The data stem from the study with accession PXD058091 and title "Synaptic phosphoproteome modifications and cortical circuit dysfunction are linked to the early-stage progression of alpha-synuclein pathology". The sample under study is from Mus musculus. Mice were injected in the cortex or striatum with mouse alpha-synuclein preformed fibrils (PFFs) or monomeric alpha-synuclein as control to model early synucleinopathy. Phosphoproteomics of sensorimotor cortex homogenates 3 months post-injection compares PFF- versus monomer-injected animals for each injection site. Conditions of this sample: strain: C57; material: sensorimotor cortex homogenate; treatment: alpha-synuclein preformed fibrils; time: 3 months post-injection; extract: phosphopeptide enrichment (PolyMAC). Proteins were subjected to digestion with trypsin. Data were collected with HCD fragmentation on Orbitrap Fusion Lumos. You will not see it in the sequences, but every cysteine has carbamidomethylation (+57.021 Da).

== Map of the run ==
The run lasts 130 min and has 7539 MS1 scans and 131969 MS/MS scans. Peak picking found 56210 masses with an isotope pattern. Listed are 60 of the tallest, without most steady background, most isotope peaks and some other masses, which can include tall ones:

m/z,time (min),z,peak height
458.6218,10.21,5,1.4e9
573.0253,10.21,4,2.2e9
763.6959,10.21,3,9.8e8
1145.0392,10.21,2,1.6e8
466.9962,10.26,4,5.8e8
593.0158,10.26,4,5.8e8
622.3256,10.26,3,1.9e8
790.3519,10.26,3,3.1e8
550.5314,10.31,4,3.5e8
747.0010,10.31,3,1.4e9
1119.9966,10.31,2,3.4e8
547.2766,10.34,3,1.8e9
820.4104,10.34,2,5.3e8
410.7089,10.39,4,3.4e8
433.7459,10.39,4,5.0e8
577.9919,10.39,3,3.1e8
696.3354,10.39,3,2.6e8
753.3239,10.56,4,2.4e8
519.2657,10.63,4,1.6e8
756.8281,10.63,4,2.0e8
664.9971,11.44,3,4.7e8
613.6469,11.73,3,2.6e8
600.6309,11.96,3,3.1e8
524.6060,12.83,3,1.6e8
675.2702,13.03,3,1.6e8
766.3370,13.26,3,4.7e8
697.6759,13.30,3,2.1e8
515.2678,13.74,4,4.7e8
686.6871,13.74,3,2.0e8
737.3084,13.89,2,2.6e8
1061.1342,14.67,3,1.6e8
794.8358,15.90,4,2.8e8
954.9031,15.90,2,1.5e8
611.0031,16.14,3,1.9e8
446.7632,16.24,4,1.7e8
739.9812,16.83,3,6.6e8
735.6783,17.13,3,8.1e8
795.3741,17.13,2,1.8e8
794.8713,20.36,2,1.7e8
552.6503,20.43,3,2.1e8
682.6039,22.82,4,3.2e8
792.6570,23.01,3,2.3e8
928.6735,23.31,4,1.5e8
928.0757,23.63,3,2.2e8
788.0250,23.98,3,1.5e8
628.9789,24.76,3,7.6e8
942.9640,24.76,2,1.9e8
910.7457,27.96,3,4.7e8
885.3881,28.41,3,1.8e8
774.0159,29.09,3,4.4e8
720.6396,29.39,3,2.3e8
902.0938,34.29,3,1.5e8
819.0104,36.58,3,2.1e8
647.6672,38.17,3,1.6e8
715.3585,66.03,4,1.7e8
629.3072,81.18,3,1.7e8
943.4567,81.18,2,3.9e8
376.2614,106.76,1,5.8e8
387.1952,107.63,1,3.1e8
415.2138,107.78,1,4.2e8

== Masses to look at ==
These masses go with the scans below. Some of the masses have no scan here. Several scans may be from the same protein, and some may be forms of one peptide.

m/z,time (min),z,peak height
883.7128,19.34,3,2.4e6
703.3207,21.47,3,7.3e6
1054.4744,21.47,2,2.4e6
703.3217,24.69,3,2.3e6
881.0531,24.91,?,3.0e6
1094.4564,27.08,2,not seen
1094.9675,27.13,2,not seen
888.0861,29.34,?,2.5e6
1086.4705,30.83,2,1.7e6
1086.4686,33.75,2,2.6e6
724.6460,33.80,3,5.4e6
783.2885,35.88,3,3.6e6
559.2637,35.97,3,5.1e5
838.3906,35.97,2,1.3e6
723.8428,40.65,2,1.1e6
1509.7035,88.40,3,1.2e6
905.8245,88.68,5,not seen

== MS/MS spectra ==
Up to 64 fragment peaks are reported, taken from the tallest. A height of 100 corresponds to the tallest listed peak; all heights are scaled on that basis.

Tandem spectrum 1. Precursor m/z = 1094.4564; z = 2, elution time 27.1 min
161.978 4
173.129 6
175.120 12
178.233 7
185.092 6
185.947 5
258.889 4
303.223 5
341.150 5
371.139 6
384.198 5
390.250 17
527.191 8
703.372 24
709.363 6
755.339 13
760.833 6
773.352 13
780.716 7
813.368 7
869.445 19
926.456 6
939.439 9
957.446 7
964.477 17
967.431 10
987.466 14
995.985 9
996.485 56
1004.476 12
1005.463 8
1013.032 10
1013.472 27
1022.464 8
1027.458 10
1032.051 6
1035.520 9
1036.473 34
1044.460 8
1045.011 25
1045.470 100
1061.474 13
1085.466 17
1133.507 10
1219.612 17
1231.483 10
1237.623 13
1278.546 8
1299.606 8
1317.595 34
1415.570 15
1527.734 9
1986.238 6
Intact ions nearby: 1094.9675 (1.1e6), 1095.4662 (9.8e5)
Peptide candidates:
1. M[+15.9949]GPSSSPIPSPS[+79.9663]PS[+79.9663]PTDSKR (confidence 90%)
Protein: Protein kinase C gamma type (Prkcg, P63318)
Assigned peaks:
* 175.12 = y1
* 390.25 = y3
* 703.37 = y6
* 967.43 = y8
* 1231.48 = y10
* 1415.57 = y12
* 813.37 = y14^2
* 773.35 = b8
* 957.45 = b10
* 869.45 = y8-H3PO4
* 1133.51 = y10-H3PO4
* 1317.60 = y12-H3PO4
* 1527.73 = y14-H3PO4
* 371.14 = b4-H2O
* 755.34 = b8-H2O
* 939.44 = b10-H2O
* 1036.47 = b11-H2O
* 1045.47 = parent-H3PO4^2
* 1085.47 = parent-H2O^2
* 185.09 = PS internal

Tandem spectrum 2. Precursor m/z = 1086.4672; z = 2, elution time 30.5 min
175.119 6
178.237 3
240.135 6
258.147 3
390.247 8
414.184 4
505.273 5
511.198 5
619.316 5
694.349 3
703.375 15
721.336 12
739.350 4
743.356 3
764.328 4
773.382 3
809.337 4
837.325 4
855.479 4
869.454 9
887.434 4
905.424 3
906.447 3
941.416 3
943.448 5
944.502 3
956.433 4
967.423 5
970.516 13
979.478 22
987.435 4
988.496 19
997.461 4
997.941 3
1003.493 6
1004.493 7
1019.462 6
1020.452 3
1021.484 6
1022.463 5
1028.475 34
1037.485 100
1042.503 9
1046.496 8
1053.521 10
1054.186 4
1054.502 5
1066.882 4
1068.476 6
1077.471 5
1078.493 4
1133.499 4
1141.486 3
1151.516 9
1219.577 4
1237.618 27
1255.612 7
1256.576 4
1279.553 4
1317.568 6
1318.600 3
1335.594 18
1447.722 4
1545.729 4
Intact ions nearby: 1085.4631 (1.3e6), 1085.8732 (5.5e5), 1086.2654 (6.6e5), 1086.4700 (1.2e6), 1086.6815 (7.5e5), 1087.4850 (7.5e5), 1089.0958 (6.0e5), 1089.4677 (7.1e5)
Peptide candidates:
1. MGPSSS[+79.9663]PIPSPSPS[+79.9663]PTDSKR (confidence 40%)
2. MGPS[+79.9663]SSPIPSPSPS[+79.9663]PTDSKR (confidence 30%)
3. MGPSS[+79.9663]SPIPSPSPS[+79.9663]PTDSKR (confidence 15%)
Protein: Protein kinase C gamma type (Prkcg, P63318)
Assigned peaks under the best match:
* 175.12 = y1
* 390.25 = y3
* 505.27 = y4
* 703.38 = y6
* 967.42 = y8
* 1151.52 = y10
* 1335.59 = y12
* 1545.73 = y14
* 773.38 = y14^2
* 837.33 = b8
* 869.45 = y8-H3PO4
* 1053.52 = y10-H3PO4
* 1133.50 = y10-H2O
* 1237.62 = y12-H3PO4
* 1317.57 = y12-H2O
* 619.32 = y12-H3PO4^2
* 943.45 = y18-H3PO4^2
* 739.35 = b8-H3PO4
* 1037.49 = parent-H3PO4^2
* 1077.47 = parent-H2O^2

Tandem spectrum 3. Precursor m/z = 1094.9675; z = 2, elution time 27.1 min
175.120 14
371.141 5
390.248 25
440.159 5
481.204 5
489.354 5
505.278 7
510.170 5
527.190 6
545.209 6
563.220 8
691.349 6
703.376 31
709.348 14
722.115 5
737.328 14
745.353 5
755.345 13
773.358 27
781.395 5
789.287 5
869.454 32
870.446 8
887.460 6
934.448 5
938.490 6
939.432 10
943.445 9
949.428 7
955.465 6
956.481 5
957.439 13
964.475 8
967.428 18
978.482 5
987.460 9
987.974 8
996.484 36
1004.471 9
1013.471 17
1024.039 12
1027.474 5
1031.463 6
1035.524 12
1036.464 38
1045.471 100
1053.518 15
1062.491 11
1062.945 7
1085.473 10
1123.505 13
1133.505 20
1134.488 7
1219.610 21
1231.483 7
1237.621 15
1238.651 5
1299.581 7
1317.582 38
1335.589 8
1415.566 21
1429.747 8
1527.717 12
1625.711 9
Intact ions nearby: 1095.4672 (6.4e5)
Peptide candidates:
1. M[+15.9949]GPSSSPIPSPS[+79.9663]PS[+79.9663]PTDSKR via the M+1 peak (confidence 90%)
Protein: Protein kinase C gamma type (Prkcg, P63318)
Assigned peaks:
* 175.12 = y1
* 390.25 = y3
* 505.28 = y4
* 703.38 = y6
* 967.43 = y8
* 1231.48 = y10
* 1415.57 = y12
* 1625.71 = y14
* 563.22 = b6
* 773.36 = b8
* 957.44 = b10
* 869.45 = y8-H3PO4
* 1133.51 = y10-H3PO4
* 1317.58 = y12-H3PO4
* 1527.72 = y14-H3PO4
* 943.45 = y18-H3PO4^2
* 371.14 = b4-H2O
* 545.21 = b6-H2O
* 755.35 = b8-H2O
* 939.43 = b10-H2O
* 1123.51 = b12-H3PO4
* 745.35 = a8
* 1045.47 = parent-H3PO4^2

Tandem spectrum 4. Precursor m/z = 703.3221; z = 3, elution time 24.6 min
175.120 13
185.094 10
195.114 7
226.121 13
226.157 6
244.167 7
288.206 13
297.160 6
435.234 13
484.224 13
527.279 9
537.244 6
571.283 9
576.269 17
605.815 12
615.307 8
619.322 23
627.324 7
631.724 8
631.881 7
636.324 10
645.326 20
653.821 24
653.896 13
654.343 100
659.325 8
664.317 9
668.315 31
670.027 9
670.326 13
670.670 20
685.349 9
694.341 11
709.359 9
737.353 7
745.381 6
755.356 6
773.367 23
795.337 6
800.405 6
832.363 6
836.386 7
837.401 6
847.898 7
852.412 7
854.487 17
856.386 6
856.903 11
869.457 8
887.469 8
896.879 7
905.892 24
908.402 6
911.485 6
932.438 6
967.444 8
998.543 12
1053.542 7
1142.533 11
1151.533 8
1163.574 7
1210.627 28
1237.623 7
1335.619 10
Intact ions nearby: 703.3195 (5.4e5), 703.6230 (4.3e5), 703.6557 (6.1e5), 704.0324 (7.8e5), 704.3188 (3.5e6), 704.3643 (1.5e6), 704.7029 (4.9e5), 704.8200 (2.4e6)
Relative to scan 1, this peptide measures about 79.95 Da lighter. Shared peaks include that scan's b8, y1 and y8. Shifted by that mass: that scan's y10 to 1151.53, y12 to 1335.62.
Peptide candidates:
1. M[+15.9949]GPSSSPIPSPSPS[+79.9663]PTDSKR (confidence 60%)
2. M[+15.9949]GPSSSPIPSPSPSPTDS[+79.9663]KR (confidence 20%)
3. M[+15.9949]GPSSSPIPSPSPSPT[+79.9663]DSKR (confidence 10%)
Protein: Protein kinase C gamma type (Prkcg, P63318)
Assigned peaks under the best match:
* 175.12 = y1
* 967.44 = y8
* 484.22 = y8^2
* 1151.53 = y10
* 576.27 = y10^2
* 1335.62 = y12
* 668.32 = y12^2
* 773.37 = b8
* 869.46 = y8-H3PO4
* 435.23 = y8-H3PO4^2
* 1053.54 = y10-H3PO4
* 527.28 = y10-H3PO4^2
* 1237.62 = y12-H3PO4
* 619.32 = y12-H3PO4^2
* 709.36 = b8-CH4SO
* 755.36 = b8-H2O
* 852.41 = b9-H2O
* 670.67 = parent-H3PO4^3

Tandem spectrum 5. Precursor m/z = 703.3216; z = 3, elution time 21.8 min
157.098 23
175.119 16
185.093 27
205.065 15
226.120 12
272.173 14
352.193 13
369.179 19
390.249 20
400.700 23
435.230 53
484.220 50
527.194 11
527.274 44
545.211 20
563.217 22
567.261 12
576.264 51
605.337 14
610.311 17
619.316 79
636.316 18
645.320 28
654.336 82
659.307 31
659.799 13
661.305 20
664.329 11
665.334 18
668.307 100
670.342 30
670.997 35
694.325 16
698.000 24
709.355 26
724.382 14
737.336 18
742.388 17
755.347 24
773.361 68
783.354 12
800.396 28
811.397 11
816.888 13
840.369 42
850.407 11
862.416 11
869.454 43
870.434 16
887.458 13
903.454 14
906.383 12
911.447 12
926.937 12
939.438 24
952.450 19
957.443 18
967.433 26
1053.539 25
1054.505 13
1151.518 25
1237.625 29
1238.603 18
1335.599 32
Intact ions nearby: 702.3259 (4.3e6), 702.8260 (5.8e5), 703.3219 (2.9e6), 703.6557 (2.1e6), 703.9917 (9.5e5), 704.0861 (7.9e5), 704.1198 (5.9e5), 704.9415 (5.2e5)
Relative to scan 1, this peptide measures about 79.96 Da lighter. Shared peaks include scan 1's b8, b10, y1, y3 and y8. Moved by the same mass: scan 1's y10 to 1151.52, y12 to 1335.60.
Peptide candidates:
1. M[+15.9949]GPSSSPIPSPSPS[+79.9663]PTDSKR (confidence 85%)
2. M[+15.9949]GPSSSPIPSPSPSPT[+79.9663]DSKR (confidence 10%)
Protein: Protein kinase C gamma type (Prkcg, P63318)
Assigned peaks under the best match:
* 175.12 = y1
* 390.25 = y3
* 352.19 = y6^2
* 967.43 = y8
* 484.22 = y8^2
* 1151.52 = y10
* 576.26 = y10^2
* 1335.60 = y12
* 668.31 = y12^2
* 816.89 = y15^2
* 952.45 = y18^2
* 205.07 = b2
* 563.22 = b6
* 773.36 = b8
* 957.44 = b10
* 1054.51 = b11
* 869.45 = y8-H3PO4
* 435.23 = y8-H3PO4^2
* 1053.54 = y10-H3PO4
* 527.27 = y10-H3PO4^2
* 567.26 = y10-H2O^2
* 1237.63 = y12-H3PO4
* 619.32 = y12-H3PO4^2
* 659.31 = y12-H2O^2
* 659.80 = y12-NH3^2
* 724.38 = y14-H3PO4^2
* 903.45 = y18-H3PO4^2
* 545.21 = b6-H2O
* 709.36 = b8-CH4SO
* 755.35 = b8-H2O
* 939.44 = b10-H2O
* 157.10 = PS-CO internal
* 185.09 = PS internal
* 369.18 = PSPS internal

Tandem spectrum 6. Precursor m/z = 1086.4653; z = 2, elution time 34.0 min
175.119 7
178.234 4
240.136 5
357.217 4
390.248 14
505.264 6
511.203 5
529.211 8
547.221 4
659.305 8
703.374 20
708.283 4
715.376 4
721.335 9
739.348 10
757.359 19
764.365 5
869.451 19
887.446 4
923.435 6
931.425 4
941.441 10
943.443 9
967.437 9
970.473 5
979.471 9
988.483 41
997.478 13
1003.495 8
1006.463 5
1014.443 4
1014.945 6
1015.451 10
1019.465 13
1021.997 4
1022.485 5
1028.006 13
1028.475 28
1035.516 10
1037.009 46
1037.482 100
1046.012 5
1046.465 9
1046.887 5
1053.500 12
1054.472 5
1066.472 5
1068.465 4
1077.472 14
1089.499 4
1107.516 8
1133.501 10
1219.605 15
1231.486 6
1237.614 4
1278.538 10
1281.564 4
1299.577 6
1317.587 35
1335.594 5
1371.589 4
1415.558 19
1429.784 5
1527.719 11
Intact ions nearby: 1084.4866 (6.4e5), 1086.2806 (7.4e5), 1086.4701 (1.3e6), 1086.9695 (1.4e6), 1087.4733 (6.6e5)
Compared with scan 1, the neutral mass is about 15.98 Da lighter. The peaks in common include scan 1's y1, y3, y6, y8, y10 and y12. Moved by the same mass: that scan's b8 to 757.36.
Peptide candidates:
1. MGPSSSPIPSPS[+79.9663]PS[+79.9663]PTDSKR (confidence 90%)
Protein: Protein kinase C gamma type (Prkcg, P63318)
Assigned peaks:
* 175.12 = y1
* 390.25 = y3
* 505.26 = y4
* 703.37 = y6
* 967.44 = y8
* 1231.49 = y10
* 1415.56 = y12
* 708.28 = y12^2
* 547.22 = b6
* 757.36 = b8
* 941.44 = b10
* 869.45 = y8-H3PO4
* 1133.50 = y10-H3PO4
* 1317.59 = y12-H3PO4
* 659.31 = y12-H3PO4^2
* 1527.72 = y14-H3PO4
* 764.37 = y14-H3PO4^2
* 943.44 = y18-H3PO4^2
* 529.21 = b6-H2O
* 739.35 = b8-H2O
* 923.44 = b10-H2O
* 1107.52 = b12-H3PO4
* 1371.59 = b14-H3PO4
* 1037.48 = parent-H3PO4^2
* 1077.47 = parent-H2O^2

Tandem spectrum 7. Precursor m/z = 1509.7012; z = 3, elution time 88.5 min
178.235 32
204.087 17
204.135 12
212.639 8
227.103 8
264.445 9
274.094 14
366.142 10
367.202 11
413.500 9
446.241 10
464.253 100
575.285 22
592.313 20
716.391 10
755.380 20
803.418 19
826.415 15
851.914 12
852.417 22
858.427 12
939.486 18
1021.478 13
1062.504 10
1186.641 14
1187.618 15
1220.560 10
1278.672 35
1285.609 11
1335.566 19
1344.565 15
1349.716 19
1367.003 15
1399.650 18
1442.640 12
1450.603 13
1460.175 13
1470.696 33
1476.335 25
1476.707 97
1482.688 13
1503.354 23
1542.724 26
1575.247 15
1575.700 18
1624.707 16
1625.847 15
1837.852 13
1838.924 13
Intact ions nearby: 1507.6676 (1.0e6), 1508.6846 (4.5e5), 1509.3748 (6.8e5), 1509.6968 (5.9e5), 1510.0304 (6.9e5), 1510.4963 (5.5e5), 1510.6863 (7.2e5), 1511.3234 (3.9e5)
Peptide candidates:
1. ITDFGMCKENVFPGSTTRTFCGT[+79.9663]PDYIAPEIIAYQPYGK via the M+2 peak (confidence 50%)
2. ITDFGMCKENVFPGSTTRT[+79.9663]FCGTPDYIAPEIIAYQPYGK via the M+2 peak (confidence 15%)
3. ITDFGMCKENVFPGS[+79.9663]TTRTFCGTPDYIAPEIIAYQPYGK via the M+2 peak (confidence 10%)
4. ITDFGMCKENVFPGST[+79.9663]TRTFCGTPDYIAPEIIAYQPYGK via the M+2 peak (confidence 5%)
Protein: Protein kinase C gamma type (Prkcg, P63318), if the peptide is right
Assigned peaks under the best match:
* 204.14 = y2
* 367.20 = y3
* 464.25 = y4
* 592.31 = y5
* 755.38 = y6
* 826.42 = y7
* 939.49 = y8
* 1278.67 = y11
* 1349.72 = y12
* 1625.85 = y14
* 1442.64 = b12
* 1021.48 = b18^2
* 1344.57 = b23^2
* 1450.60 = b25^2
* 446.24 = y4-H2O
* 575.29 = y5-NH3
* 1335.57 = b23-H2O^2
* 1503.35 = parent-NH3^3
* 227.10 = PE internal

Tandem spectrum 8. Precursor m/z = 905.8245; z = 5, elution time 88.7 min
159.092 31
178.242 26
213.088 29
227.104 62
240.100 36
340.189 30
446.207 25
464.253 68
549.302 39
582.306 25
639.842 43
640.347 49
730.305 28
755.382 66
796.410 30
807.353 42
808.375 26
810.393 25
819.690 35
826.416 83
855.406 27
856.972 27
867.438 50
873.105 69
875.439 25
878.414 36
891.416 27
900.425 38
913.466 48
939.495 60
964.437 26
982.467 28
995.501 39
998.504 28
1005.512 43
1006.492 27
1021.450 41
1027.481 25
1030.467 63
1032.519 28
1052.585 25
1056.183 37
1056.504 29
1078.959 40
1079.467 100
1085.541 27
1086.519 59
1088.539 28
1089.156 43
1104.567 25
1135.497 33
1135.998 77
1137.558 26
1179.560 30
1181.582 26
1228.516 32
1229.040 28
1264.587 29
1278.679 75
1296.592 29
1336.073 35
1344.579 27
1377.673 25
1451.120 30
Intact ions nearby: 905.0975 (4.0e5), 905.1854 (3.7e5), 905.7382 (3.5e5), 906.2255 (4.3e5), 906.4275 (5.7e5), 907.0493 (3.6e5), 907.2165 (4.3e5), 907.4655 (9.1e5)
Peptide candidates:
1. IT[+79.9663]DFGMCKENVFPGSTTRTFCGTPDYIAPEIIAYQPYGK (confidence 30%)
2. ITDFGMCKENVFPGS[+79.9663]TTRTFCGTPDYIAPEIIAYQPYGK (confidence 5%)
3. ITDFGMCKENVFPGSTTRTFCGTPDY[+79.9663]IAPEIIAYQPYGK (confidence 5%)
Protein: Protein kinase C gamma type (Prkcg, P63318), if the peptide is right
Assigned peaks under the best match:
* 464.25 = y4
* 755.38 = y6
* 826.42 = y7
* 939.50 = y8
* 1052.59 = y9
* 1278.68 = y11
* 639.84 = y11^2
* 998.50 = y18^2
* 1344.58 = b23^2
* 582.31 = y10-H2O^2
* 1336.07 = b23-NH3^2
* 340.19 = PEI internal
* 446.21 = QPYG internal
* 640.35 = y11^2 13C

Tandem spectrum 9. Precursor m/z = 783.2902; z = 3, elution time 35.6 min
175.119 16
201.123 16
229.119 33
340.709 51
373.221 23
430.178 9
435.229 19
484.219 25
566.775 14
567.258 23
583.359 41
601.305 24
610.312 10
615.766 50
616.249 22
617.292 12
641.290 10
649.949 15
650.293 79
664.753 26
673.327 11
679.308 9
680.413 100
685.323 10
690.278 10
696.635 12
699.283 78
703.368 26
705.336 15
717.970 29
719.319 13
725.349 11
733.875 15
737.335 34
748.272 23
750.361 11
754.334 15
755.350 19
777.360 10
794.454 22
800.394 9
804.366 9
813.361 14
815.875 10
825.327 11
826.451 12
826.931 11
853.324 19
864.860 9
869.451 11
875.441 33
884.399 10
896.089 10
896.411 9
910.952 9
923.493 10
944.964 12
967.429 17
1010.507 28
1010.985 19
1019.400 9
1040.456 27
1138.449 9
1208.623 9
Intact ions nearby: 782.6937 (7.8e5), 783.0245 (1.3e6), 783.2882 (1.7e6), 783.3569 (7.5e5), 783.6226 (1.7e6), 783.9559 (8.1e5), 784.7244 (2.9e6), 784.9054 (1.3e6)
Against scan 1, the neutral mass is about 159.95 Da heavier. Recurring here: that scan's y1, y6 and y8.
Peptide candidates:
1. M[+15.9949]GPSSS[+79.9663]PIPS[+79.9663]PS[+79.9663]PS[+79.9663]PTDSKR (confidence 55%)
2. M[+15.9949]GPS[+79.9663]SSPIPS[+79.9663]PS[+79.9663]PS[+79.9663]PTDSKR (confidence 15%)
3. M[+15.9949]GPSS[+79.9663]SPIPS[+79.9663]PS[+79.9663]PS[+79.9663]PTDSKR (confidence 10%)
Protein: Protein kinase C gamma type (Prkcg, P63318), if the peptide is right
Assigned peaks under the best match:
* 175.12 = y1
* 703.37 = y6
* 967.43 = y8
* 484.22 = y8^2
* 616.25 = y10^2
* 748.27 = y12^2
* 853.32 = b8
* 373.22 = y3-NH3
* 869.45 = y8-H3PO4
* 435.23 = y8-H3PO4^2
* 567.26 = y10-H3PO4^2
* 699.28 = y12-H3PO4^2
* 804.37 = y14-H3PO4^2
* 755.35 = b8-H3PO4
* 1019.40 = b10-H3PO4
* 825.33 = a8

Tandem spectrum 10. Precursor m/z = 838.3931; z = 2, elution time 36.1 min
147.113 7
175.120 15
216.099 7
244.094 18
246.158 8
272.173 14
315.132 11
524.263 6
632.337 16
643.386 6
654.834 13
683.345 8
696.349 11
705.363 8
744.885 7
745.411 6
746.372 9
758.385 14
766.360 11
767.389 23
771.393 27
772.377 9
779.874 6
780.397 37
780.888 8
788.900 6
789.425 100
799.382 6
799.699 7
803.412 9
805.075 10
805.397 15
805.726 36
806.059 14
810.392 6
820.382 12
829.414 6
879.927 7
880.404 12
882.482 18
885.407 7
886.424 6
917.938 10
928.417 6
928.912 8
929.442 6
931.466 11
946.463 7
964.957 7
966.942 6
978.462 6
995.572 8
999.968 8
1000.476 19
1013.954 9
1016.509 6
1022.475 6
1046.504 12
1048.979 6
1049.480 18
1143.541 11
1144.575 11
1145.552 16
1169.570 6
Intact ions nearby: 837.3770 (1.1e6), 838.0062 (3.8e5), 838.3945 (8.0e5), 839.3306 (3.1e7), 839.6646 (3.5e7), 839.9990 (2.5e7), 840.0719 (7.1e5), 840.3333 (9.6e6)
Peptide candidates:
1. APTS[+79.9663]DEIHITVGEAR (confidence 90%)
Protein: Protein kinase C gamma type (Prkcg, P63318)
Assigned peaks:
* 175.12 = y1
* 246.16 = y2
* 632.34 = y6
* 745.41 = y7
* 882.48 = y8
* 995.57 = y9
* 654.83 = y12-H3PO4^2
* 705.36 = y13-H3PO4^2
* 946.46 = b9-H3PO4
* 524.26 = b10-H3PO4^2

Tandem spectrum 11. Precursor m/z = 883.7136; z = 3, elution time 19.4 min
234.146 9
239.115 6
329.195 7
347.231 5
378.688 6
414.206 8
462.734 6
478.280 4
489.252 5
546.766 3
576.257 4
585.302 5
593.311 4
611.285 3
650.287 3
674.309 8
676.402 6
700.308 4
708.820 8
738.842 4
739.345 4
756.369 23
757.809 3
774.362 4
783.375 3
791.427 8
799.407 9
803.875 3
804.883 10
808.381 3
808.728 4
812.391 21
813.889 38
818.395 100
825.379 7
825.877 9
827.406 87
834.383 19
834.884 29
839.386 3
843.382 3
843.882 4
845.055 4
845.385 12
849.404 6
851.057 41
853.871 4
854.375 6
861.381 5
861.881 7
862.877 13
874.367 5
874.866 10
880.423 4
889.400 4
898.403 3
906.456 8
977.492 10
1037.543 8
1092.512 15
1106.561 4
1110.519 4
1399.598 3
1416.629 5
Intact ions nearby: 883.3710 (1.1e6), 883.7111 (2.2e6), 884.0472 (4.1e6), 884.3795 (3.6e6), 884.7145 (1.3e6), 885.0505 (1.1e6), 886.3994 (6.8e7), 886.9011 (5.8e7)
Peptide candidates:
1. TARPNSEAPLS[+79.9663]GS[+79.9663]EDADDSNKLSK (confidence 99%)
Protein: Eukaryotic translation initiation factor 5B (Eif5b, Q05D44)
Assigned peaks:
* 234.15 = y2
* 347.23 = y3
* 676.40 = y6
* 791.43 = y7
* 906.46 = y8
* 977.49 = y9
* 489.25 = y9^2
* 546.77 = y10^2
* 611.29 = y11^2
* 329.20 = b3
* 756.37 = b7
* 378.69 = b7^2
* 827.41 = b8
* 414.21 = b8^2
* 462.73 = b9^2
* 1037.54 = b10
* 674.31 = y13-H3PO4^2
* 757.81 = y14-H3PO4^2
* 862.88 = y16-H3PO4^2
* 898.40 = y17-H3PO4^2
* 739.35 = b7-NH3
* 1106.56 = b11-H3PO4
* 799.41 = a8
* 851.06 = parent-H3PO4^3

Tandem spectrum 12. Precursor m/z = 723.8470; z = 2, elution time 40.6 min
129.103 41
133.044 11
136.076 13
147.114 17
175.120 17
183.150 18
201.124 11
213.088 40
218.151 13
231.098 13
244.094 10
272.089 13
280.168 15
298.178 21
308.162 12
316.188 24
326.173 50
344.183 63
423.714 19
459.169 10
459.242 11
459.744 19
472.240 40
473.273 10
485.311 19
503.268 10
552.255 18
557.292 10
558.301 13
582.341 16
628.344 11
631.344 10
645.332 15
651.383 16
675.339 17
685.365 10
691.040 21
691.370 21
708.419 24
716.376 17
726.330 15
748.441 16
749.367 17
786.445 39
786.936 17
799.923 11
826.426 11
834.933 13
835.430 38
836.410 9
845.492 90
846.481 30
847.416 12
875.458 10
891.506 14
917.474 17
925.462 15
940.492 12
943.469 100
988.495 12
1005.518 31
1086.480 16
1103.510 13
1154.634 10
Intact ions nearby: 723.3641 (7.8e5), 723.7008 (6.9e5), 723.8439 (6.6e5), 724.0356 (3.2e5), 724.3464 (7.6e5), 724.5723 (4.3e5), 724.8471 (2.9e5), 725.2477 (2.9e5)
Peptide candidates:
1. [+42.0106]-STICPPPS[+79.9663]PAVAK (confidence 99%)
Protein: Guanine nucleotide exchange factor C9orf72 homolog (C9orf72, Q6DFW0)
Assigned peaks:
* 147.11 = y1
* 218.15 = y2
* 485.31 = y5
* 749.37 = y7
* 423.71 = y8^2
* 943.47 = y9
* 472.24 = y9^2
* 1103.51 = y10
* 552.26 = y10^2
* 231.10 = b2
* 344.18 = b3
* 129.10 = y1-H2O
* 201.12 = y2-NH3
* 651.38 = y7-H3PO4
* 748.44 = y8-H3PO4
* 845.49 = y9-H3PO4
* 925.46 = y9-H2O
* 1005.52 = y10-H3PO4
* 1086.48 = y10-NH3
* 503.27 = y10-H3PO4^2
* 213.09 = b2-H2O
* 326.17 = b3-H2O
* 316.19 = a3
* 459.17 = PPPS[+79.9663] internal
* 133.04 = imm C(cam)

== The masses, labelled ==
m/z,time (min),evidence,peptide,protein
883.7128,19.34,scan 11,TARPNSEAPLS[+79.9663]GS[+79.9663]EDADDSNKLSK,Eif5b
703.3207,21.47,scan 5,M[+15.9949]GPSSSPIPSPSPS[+79.9663]PTDSKR (site uncertain),Prkcg
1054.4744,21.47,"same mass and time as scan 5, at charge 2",M[+15.9949]GPSSSPIPSPSPS[+79.9663]PTDSKR (site uncertain),Prkcg
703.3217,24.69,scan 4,M[+15.9949]GPSSSPIPSPSPS[+79.9663]PTDSKR (site uncertain),Prkcg
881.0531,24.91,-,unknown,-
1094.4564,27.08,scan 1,M[+15.9949]GPSSSPIPSPS[+79.9663]PS[+79.9663]PTDSKR,Prkcg
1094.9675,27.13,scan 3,M[+15.9949]GPSSSPIPSPS[+79.9663]PS[+79.9663]PTDSKR via the M+1 peak,Prkcg
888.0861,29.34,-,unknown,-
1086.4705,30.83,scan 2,MGPSSS[+79.9663]PIPSPSPS[+79.9663]PTDSKR (site uncertain),Prkcg
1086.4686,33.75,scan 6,MGPSSSPIPSPS[+79.9663]PS[+79.9663]PTDSKR,Prkcg
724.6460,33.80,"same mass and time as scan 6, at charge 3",MGPSSSPIPSPS[+79.9663]PS[+79.9663]PTDSKR,Prkcg
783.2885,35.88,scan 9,M[+15.9949]GPSSS[+79.9663]PIPS[+79.9663]PS[+79.9663]PS[+79.9663]PTDSKR (uncertain),"Prkcg, if the peptide is right"
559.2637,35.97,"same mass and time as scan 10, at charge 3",APTS[+79.9663]DEIHITVGEAR,Prkcg
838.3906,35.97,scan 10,APTS[+79.9663]DEIHITVGEAR,Prkcg
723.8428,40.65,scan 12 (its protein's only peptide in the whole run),[+42.0106]-STICPPPS[+79.9663]PAVAK,C9orf72 (rests on one peptide)
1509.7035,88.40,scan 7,ITDFGMCKENVFPGSTTRTFCGT[+79.9663]PDYIAPEIIAYQPYGK via the M+2 peak (only a guess),"Prkcg, if the peptide is right"
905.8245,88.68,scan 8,IT[+79.9663]DFGMCKENVFPGSTTRTFCGTPDYIAPEIIAYQPYGK (only a guess),"Prkcg, if the peptide is right"

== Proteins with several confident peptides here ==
- Scans 1, 2, 3, 4, 5, 6 and 10: 2 peptides of Protein kinase C gamma type (Prkcg, P63318). These scans cover residues 167-181 and 317-336 of its 697 residues. Scans 7, 8 and 9 may belong here too.